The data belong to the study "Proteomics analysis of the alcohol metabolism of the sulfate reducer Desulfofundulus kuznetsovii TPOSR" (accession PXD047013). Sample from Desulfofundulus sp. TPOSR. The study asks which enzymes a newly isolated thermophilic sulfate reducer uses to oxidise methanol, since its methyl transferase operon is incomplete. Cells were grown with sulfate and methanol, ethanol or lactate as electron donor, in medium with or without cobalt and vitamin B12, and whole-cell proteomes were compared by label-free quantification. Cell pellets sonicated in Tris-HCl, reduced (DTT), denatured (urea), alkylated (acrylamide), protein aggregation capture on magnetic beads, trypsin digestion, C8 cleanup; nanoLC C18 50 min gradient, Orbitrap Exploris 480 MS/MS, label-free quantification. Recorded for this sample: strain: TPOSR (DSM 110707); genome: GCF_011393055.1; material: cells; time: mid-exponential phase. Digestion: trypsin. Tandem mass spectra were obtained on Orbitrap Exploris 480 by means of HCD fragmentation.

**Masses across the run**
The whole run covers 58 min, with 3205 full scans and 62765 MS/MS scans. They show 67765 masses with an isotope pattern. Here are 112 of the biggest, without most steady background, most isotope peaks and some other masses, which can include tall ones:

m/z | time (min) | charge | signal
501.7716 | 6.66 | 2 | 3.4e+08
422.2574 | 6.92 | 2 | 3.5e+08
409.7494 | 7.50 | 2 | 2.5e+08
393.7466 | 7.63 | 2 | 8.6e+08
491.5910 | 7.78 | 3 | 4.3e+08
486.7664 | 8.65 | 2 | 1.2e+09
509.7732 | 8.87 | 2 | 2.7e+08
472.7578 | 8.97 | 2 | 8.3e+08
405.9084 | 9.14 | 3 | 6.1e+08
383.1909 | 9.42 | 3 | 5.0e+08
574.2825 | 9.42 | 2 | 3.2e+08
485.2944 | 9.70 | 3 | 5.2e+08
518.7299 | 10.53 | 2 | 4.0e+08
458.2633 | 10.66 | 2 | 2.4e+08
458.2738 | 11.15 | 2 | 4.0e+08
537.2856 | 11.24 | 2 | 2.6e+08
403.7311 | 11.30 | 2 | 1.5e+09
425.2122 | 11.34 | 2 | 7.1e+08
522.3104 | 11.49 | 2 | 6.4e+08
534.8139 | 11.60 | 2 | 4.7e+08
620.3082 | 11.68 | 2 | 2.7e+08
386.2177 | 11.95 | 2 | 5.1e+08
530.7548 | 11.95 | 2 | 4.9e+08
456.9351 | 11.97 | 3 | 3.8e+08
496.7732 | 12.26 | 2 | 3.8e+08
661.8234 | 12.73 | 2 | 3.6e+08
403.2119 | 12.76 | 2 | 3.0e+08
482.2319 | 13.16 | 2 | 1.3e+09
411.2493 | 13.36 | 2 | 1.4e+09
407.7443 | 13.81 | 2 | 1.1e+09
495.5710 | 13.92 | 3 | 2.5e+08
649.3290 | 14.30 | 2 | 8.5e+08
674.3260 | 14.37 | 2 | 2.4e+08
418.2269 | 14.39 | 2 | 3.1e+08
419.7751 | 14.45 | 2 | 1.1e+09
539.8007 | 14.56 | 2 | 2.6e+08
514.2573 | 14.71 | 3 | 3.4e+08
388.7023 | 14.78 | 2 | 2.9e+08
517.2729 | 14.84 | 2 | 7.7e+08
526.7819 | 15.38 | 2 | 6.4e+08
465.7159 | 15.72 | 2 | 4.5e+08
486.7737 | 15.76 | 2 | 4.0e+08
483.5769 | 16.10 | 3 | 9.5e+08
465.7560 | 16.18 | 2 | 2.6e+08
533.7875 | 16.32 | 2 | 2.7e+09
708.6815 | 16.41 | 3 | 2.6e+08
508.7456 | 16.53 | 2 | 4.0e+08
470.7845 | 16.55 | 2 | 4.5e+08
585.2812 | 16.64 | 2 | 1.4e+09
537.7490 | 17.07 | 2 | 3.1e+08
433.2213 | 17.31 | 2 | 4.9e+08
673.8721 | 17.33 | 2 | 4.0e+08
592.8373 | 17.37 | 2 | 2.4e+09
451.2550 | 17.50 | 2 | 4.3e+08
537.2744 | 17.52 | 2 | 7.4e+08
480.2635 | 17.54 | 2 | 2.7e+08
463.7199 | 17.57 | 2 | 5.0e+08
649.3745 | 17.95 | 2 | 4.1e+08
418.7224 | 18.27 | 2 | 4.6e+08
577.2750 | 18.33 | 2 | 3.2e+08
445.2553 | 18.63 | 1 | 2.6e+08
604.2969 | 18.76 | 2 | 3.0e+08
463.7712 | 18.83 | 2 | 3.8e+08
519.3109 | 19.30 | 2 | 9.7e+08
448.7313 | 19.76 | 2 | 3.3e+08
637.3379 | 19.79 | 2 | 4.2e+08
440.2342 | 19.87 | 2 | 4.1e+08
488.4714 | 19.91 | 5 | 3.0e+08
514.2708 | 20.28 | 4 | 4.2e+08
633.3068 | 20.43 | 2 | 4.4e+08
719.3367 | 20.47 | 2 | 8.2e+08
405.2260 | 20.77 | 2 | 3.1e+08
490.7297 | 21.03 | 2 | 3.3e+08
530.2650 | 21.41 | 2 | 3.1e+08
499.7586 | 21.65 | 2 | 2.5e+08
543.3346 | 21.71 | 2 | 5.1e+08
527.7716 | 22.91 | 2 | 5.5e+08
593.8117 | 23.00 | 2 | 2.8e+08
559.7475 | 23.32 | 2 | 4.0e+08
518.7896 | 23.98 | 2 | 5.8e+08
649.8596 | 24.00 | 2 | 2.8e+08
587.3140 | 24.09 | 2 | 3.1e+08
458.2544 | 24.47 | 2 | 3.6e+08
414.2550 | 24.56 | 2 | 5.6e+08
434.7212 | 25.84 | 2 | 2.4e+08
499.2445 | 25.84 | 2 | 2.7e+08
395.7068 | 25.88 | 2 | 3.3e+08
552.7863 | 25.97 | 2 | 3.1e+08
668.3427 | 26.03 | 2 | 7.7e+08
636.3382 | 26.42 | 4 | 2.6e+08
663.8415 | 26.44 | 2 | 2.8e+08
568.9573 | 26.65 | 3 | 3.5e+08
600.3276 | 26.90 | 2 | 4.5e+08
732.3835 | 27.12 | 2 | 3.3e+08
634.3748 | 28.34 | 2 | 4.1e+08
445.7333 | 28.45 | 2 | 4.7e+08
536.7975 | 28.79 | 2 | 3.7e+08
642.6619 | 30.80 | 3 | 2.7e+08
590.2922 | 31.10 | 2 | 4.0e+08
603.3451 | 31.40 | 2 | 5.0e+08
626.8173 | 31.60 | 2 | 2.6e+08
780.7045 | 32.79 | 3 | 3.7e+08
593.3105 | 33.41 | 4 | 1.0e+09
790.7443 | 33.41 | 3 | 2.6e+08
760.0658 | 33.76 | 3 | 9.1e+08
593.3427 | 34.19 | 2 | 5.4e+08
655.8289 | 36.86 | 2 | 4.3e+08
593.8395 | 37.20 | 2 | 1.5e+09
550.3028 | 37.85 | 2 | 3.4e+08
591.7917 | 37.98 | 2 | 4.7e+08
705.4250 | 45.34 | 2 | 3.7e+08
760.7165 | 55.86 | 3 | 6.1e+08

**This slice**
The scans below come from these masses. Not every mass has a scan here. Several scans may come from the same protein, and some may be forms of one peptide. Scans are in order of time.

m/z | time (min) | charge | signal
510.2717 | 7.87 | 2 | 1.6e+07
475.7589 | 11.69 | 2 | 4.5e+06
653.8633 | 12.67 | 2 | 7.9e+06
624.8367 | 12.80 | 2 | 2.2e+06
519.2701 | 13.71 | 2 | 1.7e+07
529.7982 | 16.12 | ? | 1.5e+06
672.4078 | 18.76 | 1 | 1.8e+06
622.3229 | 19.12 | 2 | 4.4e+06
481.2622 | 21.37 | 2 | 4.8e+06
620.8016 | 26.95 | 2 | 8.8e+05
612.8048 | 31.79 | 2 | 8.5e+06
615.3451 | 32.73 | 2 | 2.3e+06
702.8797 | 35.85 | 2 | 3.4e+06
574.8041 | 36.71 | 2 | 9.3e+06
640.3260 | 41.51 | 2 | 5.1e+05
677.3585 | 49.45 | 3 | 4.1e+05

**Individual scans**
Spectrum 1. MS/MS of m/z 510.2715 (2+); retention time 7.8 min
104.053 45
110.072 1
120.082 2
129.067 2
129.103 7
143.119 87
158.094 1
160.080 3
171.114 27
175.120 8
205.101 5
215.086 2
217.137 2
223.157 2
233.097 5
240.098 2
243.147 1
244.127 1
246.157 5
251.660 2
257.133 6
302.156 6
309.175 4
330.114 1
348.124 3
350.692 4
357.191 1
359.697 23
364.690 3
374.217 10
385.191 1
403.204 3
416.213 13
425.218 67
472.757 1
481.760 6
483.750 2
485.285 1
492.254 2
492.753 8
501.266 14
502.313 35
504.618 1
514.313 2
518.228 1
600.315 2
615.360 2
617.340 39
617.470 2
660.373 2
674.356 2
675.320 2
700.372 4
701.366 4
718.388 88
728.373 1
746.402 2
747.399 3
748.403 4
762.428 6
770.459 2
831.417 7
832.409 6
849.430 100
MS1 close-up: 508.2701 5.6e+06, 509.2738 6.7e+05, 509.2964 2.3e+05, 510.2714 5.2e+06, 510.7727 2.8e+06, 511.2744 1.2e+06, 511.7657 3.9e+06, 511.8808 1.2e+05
Candidate: GIMTDKQAR
Confidence in the match: 99%
Protein: Small ribosomal subunit protein uS8 (rpsH, A0A1M6G948, Desulfofundulus thermosubterraneus)
Fragment annotation: M immonium 104.05, a2 143.12, y1-NH3 158.09, b2 171.11, y1 175.12, internal MT-CO 205.10, internal MT-H2O 215.09, internal MT 233.10, y4-NH3^2 243.15, y2 246.16, y4^2 251.66, b3 302.16, y5^2 309.18, internal MTD-H2O 330.11, internal MTD 348.12, y6-H2O^2 350.69, y3-NH3 357.19, y6^2 359.70, y3 374.22, b4-H2O 385.19, b4 403.20, y7-H2O^2 416.21, y7^2 425.22, y8-H2O^2 472.76, y8^2 481.76, y4-NH3 485.29, parent-H2O^2 501.27, y4 502.31, b5 518.23, y5-NH3 600.32, y5 617.34, y6-H2O 700.37, y6-NH3 701.37, y6 718.39, y7-H2O 831.42, y7-NH3 832.41, y7 849.43

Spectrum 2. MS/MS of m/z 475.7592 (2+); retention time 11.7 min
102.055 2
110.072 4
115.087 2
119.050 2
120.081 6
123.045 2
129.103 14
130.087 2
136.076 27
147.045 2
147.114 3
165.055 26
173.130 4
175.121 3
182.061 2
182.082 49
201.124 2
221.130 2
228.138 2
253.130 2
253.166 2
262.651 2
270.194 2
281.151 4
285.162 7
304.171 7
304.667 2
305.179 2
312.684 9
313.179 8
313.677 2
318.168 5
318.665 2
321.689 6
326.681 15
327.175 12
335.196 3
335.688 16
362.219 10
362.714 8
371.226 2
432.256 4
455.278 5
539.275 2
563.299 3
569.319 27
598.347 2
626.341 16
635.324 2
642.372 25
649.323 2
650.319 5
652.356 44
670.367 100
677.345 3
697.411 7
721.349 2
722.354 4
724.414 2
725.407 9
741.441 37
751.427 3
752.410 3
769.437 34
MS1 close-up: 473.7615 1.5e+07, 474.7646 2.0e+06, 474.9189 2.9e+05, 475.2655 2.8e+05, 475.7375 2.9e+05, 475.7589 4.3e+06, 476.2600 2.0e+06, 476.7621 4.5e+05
Candidate: IRNANTVY
Confidence in the match: 98%
Protein: Small ribosomal subunit protein uS8 (rpsH, A0A1M6G948, Desulfofundulus thermosubterraneus)
Fragment annotation: Y immonium 136.08, internal TV-CO 173.13, y1 182.08, internal TV 201.12, b2-NH3 253.17, b2 270.19, y2 281.15, b5^2 285.16, b6-H2O^2 326.68, b6-NH3^2 327.18, b6^2 335.69, b4 455.28, b5 569.32, a6 642.37, b6-H2O 652.36, b6 670.37, a7 741.44, b7-H2O 751.43, b7-NH3 752.41, b7 769.44

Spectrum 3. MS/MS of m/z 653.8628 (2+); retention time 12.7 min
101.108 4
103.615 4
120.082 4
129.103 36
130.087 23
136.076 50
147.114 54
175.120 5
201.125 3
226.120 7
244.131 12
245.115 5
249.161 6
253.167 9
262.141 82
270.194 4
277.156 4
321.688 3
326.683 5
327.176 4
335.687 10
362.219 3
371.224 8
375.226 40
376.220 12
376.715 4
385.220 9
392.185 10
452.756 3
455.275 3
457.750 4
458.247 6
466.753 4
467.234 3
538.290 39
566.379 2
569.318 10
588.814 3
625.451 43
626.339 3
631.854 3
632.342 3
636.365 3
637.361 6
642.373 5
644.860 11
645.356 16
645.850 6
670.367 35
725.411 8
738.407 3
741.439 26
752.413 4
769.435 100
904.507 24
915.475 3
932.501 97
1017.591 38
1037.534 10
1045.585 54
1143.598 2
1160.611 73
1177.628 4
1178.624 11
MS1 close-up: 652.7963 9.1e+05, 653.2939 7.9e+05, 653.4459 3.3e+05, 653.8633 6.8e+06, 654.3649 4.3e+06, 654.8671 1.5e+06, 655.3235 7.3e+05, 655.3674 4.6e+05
Compared with scan 2, the neutral mass is about 356.21 Da heavier. Shared peaks include scan 2's b2, b4, b5, b6, b6^2 and b7. Shifted by that mass: that scan's y1 to 538.29 (y4 here), y2 to 637.36 (y5 here).
Candidate: IRNANTVYLDK
Confidence in the match: 99%
Protein: Small ribosomal subunit protein uS8 (rpsH, A0A1M6G948, Desulfofundulus thermosubterraneus)
Fragment annotation: K immonium 101.11, y1-H2O 129.10, y1-NH3 130.09, Y immonium 136.08, y1 147.11, internal TV 201.13, y2-H2O 244.13, y2-NH3 245.12, internal YL-CO 249.16, b2-NH3 253.17, y2 262.14, b2 270.19, internal YL 277.16, b6-H2O^2 326.68, b6-NH3^2 327.18, b6^2 335.69, y3 375.23, b7-H2O^2 376.22, b7^2 385.22, internal YLD 392.19, b4 455.28, b8-H2O^2 457.75, b8^2 466.75, y4 538.29, b5 569.32, y5 637.36, a6 642.37, parent-H2O^2 644.86, parent-NH3^2 645.36, b6 670.37, y6 738.41, a7 741.44, b7-NH3 752.41, b7 769.44, a8 904.51, b8-NH3 915.48, b8 932.50, a9 1017.59, y9 1037.53, b9 1045.59, b10 1160.61

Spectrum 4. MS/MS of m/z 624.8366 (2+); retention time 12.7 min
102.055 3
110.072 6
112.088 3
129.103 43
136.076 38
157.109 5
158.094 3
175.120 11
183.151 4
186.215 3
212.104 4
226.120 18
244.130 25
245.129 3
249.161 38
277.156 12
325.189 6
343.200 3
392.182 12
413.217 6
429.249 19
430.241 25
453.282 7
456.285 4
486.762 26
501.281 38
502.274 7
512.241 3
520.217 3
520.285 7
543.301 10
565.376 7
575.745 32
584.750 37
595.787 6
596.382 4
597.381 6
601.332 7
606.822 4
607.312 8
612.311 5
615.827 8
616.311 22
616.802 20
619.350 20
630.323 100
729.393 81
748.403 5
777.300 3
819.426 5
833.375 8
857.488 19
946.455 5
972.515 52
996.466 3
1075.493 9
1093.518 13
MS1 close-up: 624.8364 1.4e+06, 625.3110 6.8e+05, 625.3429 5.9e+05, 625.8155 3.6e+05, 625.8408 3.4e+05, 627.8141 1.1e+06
Candidate: YLDKVEAPASR
Confidence in the match: 99%
Protein: Small ribosomal subunit protein uS8 (rpsH, A0A1M6G948, Desulfofundulus thermosubterraneus)
Fragment annotation: E immonium 102.06, R-NH3 immonium 112.09, Y immonium 136.08, y1-H2O 157.11, y1-NH3 158.09, y1 175.12, internal DK 244.13, y2-NH3 245.13, a2 249.16, b2 277.16, internal DKV 343.20, b3 392.18, y4-NH3 413.22, y8^2 429.25, y4 430.24, internal LDKV 456.29, y9^2 486.76, y5 501.28, b4-H2O 502.27, b4 520.29, y10^2 543.30, b5-H2O 601.33, y6-H2O 612.31, parent-H2O^2 615.83, b5 619.35, y6 630.32, y7 729.39, b7 819.43, y8 857.49, y9 972.52

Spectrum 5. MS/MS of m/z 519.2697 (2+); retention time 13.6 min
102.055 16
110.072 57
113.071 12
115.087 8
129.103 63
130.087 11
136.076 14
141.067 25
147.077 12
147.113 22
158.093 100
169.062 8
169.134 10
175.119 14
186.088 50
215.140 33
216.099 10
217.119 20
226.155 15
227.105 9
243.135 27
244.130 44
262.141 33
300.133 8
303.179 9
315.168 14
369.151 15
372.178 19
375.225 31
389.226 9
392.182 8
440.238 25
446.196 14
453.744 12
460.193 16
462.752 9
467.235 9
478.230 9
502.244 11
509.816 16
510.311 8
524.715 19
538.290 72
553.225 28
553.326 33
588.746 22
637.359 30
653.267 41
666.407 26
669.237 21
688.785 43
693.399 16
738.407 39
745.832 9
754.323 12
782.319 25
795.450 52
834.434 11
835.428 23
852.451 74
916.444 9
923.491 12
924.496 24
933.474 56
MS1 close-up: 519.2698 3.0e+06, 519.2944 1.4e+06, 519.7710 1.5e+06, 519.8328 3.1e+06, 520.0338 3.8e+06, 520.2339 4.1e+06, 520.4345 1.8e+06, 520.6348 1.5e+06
Relative to scan 3, the neutral mass is about 269.19 Da lighter. Shared peaks include that scan's y1, y2, y3, y4, y5 and y6. Shifted by that mass: that scan's b4 to 186.09 (b2 here), b5 to 300.13 (b3 here).
Candidate: NANTVYLDK
Confidence in the match: 99%
Protein: Small ribosomal subunit protein uS8 (rpsH, A0A1M6G948, Desulfofundulus thermosubterraneus)
Fragment annotation: y1-H2O 129.10, y1-NH3 130.09, Y immonium 136.08, y1 147.11, a2 158.09, b2-NH3 169.06, b2 186.09, y2-H2O 244.13, y2 262.14, b3 300.13, internal NTV 315.17, y3 375.23, internal YLD 392.18, internal NTVY 478.23, y4 538.29, y5 637.36, y6 738.41, y7-H2O 834.43, y7-NH3 835.43, y7 852.45, y8 923.49

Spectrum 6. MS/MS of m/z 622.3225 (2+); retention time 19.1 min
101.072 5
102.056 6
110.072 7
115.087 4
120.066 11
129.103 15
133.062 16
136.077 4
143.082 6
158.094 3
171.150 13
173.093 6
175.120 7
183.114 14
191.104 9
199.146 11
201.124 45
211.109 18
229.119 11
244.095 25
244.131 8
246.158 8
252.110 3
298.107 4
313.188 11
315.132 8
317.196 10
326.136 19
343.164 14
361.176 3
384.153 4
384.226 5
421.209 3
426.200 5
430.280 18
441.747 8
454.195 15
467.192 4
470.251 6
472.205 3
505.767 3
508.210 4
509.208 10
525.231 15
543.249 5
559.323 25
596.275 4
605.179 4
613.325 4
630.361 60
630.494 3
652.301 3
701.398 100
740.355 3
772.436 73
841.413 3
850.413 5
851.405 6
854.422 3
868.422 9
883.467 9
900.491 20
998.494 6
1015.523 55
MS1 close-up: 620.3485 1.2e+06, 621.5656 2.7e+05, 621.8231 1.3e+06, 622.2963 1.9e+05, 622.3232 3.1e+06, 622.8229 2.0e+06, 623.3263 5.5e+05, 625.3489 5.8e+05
Candidate: EVDQAAAELAAR
Confidence in the match: 99%
Protein: N-methylhydantoinase A/oxoprolinase/acetone carboxylase, beta subunit (SAMN02745219_00450, A0A1M6BMS4, Desulfofundulus thermosubterraneus)
Fragment annotation: Q immonium 101.07, a1 102.06, internal AA-CO 115.09, internal AA 143.08, y1-NH3 158.09, y1 175.12, a2 201.12, b2-H2O 211.11, b2 229.12, internal DQ 244.10, y2 246.16, internal DQA 315.13, y3 317.20, b3-H2O 326.14, internal VDQ 343.16, y4 430.28, y9-H2O^2 441.75, b4-H2O 454.20, b4 472.21, b5-H2O 525.23, b5 543.25, y5 559.32, b6-H2O 596.28, y6 630.36, y7 701.40, y8 772.44, y9-NH3 883.47, y9 900.49, b10 998.49, y10 1015.52

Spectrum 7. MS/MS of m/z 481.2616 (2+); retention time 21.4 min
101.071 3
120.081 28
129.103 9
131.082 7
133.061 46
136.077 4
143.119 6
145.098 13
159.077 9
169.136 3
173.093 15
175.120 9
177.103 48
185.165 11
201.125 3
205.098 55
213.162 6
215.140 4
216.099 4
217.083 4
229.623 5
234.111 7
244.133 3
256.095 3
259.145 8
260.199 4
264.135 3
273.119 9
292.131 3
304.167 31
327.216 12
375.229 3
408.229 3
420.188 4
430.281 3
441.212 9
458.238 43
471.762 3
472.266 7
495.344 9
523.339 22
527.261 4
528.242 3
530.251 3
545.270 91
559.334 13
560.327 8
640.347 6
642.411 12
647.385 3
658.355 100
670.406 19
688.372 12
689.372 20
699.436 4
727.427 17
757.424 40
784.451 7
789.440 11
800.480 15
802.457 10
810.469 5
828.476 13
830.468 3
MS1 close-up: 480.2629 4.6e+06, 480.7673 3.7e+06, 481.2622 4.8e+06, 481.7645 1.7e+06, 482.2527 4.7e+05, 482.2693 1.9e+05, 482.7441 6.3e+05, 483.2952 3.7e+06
Candidate: GFVLSPGER
Confidence in the match: 99%
Protein: Orotate phosphoribosyltransferase (pyrE, A0A1M6BSU9, Desulfofundulus thermosubterraneus)
Fragment annotation: F immonium 120.08, y1 175.12, a2 177.10, internal VL-CO 185.17, internal LS 201.13, b2 205.10, internal VL 213.16, y4^2 229.62, y5-H2O^2 264.14, b3 304.17, y4-NH3 441.21, y4 458.24, y5-H2O 527.26, y5-NH3 528.24, y5 545.27, b7-H2O 640.35, b7 658.36, y7 757.42

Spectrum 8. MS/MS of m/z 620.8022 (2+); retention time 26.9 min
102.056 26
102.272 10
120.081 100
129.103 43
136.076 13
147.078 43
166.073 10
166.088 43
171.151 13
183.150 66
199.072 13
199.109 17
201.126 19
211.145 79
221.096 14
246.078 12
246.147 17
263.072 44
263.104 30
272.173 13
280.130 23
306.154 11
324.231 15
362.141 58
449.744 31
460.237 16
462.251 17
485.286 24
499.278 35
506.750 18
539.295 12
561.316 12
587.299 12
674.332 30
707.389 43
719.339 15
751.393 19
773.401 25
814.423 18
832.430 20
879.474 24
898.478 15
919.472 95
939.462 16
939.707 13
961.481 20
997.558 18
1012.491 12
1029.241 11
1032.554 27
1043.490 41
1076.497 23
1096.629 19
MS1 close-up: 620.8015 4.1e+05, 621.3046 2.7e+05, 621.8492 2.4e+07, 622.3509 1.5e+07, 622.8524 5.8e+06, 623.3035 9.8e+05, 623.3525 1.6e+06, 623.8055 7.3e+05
Candidate: M(+15.99)DVQKTLENF
Confidence in the match: 99%
Protein: Alkylhydroperoxidase AhpD family core domain-containing protein (SAMN02745219_02381, A0A1M6INU3, Desulfofundulus thermosubterraneus)
Fragment annotation: E immonium 102.06, F immonium 120.08, y1 166.09, b2-CH4SO 199.07, b2 263.07, y2-NH3 263.10, y2 280.13, b3 362.14, b6 719.34, y6 751.39, b7-H2O 814.42, b7 832.43, y7 879.47, b8 961.48

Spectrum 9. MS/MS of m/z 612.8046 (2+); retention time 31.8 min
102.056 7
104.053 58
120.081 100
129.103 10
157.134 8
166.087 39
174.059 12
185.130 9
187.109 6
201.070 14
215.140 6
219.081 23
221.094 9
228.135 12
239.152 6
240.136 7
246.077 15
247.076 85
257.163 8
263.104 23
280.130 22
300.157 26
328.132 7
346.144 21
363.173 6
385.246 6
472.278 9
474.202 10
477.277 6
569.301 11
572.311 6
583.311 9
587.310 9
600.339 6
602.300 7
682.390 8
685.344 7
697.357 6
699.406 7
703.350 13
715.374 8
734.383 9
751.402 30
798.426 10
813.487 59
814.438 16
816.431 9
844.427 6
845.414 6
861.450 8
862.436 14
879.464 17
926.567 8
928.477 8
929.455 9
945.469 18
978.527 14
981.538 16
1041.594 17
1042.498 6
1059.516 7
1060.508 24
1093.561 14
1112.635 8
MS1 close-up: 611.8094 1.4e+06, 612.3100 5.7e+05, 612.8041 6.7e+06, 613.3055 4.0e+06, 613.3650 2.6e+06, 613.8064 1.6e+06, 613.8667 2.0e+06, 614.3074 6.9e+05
Relative to scan 8, this peptide measures about 16.00 Da lighter. Recurring here: scan 8's y1, y2, y6 and y7. Shifted by that mass: that scan's b2 to 247.08, b3 to 346.14, b6 to 703.35, b7 to 816.43, b8 to 945.47.
Candidate: MDVQKTLENF
Confidence in the match: 99%
Protein: Alkylhydroperoxidase AhpD family core domain-containing protein (SAMN02745219_02381, A0A1M6INU3, Desulfofundulus thermosubterraneus)
Fragment annotation: E immonium 102.06, M immonium 104.05, F immonium 120.08, y1 166.09, internal TL 215.14, a2 219.08, internal VQ 228.14, b2 247.08, internal QK 257.16, y2-NH3 263.10, y2 280.13, b3-H2O 328.13, b3 346.14, internal KTLE 472.28, b4 474.20, b5 602.30, b6-H2O 685.34, b6 703.35, y6-NH3 734.38, y6 751.40, b7-H2O 798.43, b7 816.43, y7-H2O 861.45, y7-NH3 862.44, y7 879.46, b8 945.47, y8 978.53, b9-NH3 1042.50, b9 1059.52, y9 1093.56

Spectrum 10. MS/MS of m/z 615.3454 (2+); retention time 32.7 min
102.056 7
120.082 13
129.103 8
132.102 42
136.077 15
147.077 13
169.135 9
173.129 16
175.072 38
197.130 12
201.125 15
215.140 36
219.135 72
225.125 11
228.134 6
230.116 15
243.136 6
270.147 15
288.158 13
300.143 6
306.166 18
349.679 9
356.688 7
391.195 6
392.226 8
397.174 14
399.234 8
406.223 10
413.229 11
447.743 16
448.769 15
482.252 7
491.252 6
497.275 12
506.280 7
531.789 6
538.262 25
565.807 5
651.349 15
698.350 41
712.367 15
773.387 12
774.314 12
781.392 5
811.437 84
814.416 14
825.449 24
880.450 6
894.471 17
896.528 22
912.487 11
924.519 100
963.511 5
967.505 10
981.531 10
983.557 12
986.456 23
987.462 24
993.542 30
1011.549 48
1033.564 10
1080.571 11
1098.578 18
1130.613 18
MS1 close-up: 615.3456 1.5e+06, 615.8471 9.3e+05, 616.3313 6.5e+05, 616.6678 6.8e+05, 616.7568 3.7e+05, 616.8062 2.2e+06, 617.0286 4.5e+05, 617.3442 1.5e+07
Candidate: VPTREDLLSSL
Confidence in the match: 99%
Protein: N-methylhydantoinase A/oxoprolinase/acetone carboxylase, beta subunit (SAMN02745219_00450, A0A1M6BMS4, Desulfofundulus thermosubterraneus)
Fragment annotation: E immonium 102.06, y1 132.10, internal SS-CO 147.08, a2 169.14, internal SS 175.07, b2 197.13, y2-H2O 201.13, y2 219.14, y3-H2O 288.16, y3 306.17, b6^2 349.68, b7^2 406.22, b9-H2O^2 497.28, b9^2 506.28, y10^2 565.81, b6 698.35, internal PTREDL 712.37, b7 811.44, a8 896.53, b8 924.52, a9 983.56, b9-H2O 993.54, b9 1011.55, y9 1033.56, b10-H2O 1080.57, b10 1098.58, y10 1130.61

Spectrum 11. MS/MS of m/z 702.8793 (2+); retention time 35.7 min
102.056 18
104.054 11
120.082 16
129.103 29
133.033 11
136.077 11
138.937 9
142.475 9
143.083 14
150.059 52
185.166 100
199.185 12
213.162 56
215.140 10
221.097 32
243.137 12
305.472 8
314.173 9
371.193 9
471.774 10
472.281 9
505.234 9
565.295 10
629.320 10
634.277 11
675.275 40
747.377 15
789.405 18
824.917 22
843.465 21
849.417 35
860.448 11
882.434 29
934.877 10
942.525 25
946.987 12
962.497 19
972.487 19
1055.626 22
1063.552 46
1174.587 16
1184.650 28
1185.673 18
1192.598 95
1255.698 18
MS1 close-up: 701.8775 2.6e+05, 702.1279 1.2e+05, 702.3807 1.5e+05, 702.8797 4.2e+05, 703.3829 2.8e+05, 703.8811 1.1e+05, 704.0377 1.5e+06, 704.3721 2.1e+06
Candidate: VIETITREIEAM
Confidence in the match: 99%
Protein: N-methylhydantoinase A/oxoprolinase/acetone carboxylase, beta subunit (SAMN02745219_00450, A0A1M6BMS4, Desulfofundulus thermosubterraneus)
Fragment annotation: E immonium 102.06, M immonium 104.05, y1 150.06, a2 185.17, b2 213.16, internal TI 215.14, y2 221.10, internal IE 243.14, internal IEA 314.17, b8^2 471.77, y7 849.42, b8 942.53, y8 962.50, b9 1055.63, y9 1063.55, y10-H2O 1174.59, b10 1184.65, y10 1192.60, b11 1255.70

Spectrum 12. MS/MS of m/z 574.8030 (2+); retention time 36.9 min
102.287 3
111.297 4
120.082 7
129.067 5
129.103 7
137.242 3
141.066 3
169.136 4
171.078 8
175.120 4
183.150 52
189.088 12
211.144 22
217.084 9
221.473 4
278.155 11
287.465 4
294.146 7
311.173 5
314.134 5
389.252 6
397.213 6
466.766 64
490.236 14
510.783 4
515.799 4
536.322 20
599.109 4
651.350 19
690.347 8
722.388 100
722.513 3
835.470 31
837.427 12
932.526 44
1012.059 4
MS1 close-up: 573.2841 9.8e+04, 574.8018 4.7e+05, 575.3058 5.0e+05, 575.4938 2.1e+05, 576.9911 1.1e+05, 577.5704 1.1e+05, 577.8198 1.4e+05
Candidate: TDPIADFLTR
Confidence in the match: 99%
Protein: Small ribosomal subunit protein uS8 (rpsH, A0A1M6G948, Desulfofundulus thermosubterraneus)
Fragment annotation: F immonium 120.08, y1 175.12, internal PI-CO 183.15, a2 189.09, internal PI 211.14, b2 217.08, b3 314.13, y3 389.25, internal DPIA 397.21, y8^2 466.77, y4 536.32, y5 651.35, y6 722.39, y7 835.47, y8 932.53

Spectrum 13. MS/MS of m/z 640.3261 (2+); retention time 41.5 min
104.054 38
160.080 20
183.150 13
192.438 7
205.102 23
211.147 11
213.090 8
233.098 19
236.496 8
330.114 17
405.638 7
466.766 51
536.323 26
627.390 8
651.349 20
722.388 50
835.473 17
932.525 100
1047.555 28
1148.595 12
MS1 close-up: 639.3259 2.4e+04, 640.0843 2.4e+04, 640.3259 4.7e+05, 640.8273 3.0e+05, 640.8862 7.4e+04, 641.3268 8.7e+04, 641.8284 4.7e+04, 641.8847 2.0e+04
Relative to scan 12, the neutral mass is about 131.05 Da heavier. Shared peaks include scan 12's y4, y5, y6, y7, y8 and y8^2.
Candidate: MTDPIADFLTR
Confidence in the match: 99%
Protein: Small ribosomal subunit protein uS8 (rpsH, A0A1M6G948, Desulfofundulus thermosubterraneus)
Fragment annotation: M immonium 104.05, internal PI-CO 183.15, a2 205.10, internal PI 211.15, internal DP 213.09, b2 233.10, b3-H2O 330.11, y8^2 466.77, y4 536.32, y5 651.35, y6 722.39, y7 835.47, y8 932.53, y9 1047.56, y10 1148.60

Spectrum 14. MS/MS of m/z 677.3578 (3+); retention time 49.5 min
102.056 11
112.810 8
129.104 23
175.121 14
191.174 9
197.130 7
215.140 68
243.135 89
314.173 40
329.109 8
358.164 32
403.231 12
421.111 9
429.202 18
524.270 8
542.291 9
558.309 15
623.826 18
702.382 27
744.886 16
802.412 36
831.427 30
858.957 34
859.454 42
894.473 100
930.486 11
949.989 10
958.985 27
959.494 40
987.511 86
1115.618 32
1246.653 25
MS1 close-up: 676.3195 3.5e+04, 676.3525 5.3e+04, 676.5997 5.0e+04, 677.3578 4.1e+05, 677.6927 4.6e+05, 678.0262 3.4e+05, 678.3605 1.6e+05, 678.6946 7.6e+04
Candidate: LEALDEIMKGVEGELVER
Confidence in the match: 99%
Protein: N-methylhydantoinase A/oxoprolinase/acetone carboxylase, beta subunit (SAMN02745219_00450, A0A1M6BMS4, Desulfofundulus thermosubterraneus)
Fragment annotation: E immonium 102.06, y1 175.12, a2 215.14, b2 243.14, b3 314.17, internal LDE 358.16, y3 403.23, internal EALD 429.20, b5-H2O 524.27, b5 542.29, y10^2 558.31, y11^2 623.83, y6 702.38, y13^2 744.89, y14^2 802.41, y7 831.43, y15^2 858.96, y15^2 isotope 859.45, y16^2 894.47, y8 930.49, y17-H2O^2 949.99, y17^2 958.99, y17^2 isotope 959.49, y9 987.51, y10 1115.62, y11 1246.65

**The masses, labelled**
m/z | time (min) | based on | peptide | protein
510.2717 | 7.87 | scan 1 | GIMTDKQAR | rpsH
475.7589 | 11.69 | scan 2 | IRNANTVY | rpsH
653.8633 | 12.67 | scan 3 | IRNANTVYLDK | rpsH
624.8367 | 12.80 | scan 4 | YLDKVEAPASR | rpsH
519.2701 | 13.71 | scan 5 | NANTVYLDK | rpsH
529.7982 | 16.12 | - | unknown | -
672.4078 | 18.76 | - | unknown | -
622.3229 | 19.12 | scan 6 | EVDQAAAELAAR | N-methylhydantoinase A/oxoprolinase/acetone carboxylase, beta subunit (A0A1M6BMS4)
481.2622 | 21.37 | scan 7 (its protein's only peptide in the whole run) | GFVLSPGER | pyrE (rests on one peptide)
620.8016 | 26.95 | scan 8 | M(+15.99)DVQKTLENF | Alkylhydroperoxidase AhpD family core domain-containing protein (A0A1M6INU3)
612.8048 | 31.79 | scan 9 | MDVQKTLENF | Alkylhydroperoxidase AhpD family core domain-containing protein (A0A1M6INU3)
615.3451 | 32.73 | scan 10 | VPTREDLLSSL | N-methylhydantoinase A/oxoprolinase/acetone carboxylase, beta subunit (A0A1M6BMS4)
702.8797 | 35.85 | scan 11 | VIETITREIEAM | N-methylhydantoinase A/oxoprolinase/acetone carboxylase, beta subunit (A0A1M6BMS4)
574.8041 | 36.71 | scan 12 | TDPIADFLTR | rpsH
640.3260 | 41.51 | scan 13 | MTDPIADFLTR | rpsH
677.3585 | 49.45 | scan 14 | LEALDEIMKGVEGELVER | N-methylhydantoinase A/oxoprolinase/acetone carboxylase, beta subunit (A0A1M6BMS4)

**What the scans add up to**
- Scans 1, 2, 3, 4, 5, 12 and 13: 7 peptides of Small ribosomal subunit protein uS8 (rpsH, A0A1M6G948, Desulfofundulus thermosubterraneus). These scans cover residues 3-31 and 111-119 of its 132 residues.
- Scans 6, 10, 11 and 14: 4 peptides of N-methylhydantoinase A/oxoprolinase/acetone carboxylase, beta subunit (SAMN02745219_00450, A0A1M6BMS4, Desulfofundulus thermosubterraneus). These scans cover residues 28-56, 118-129 and 380-391 of its 560 residues.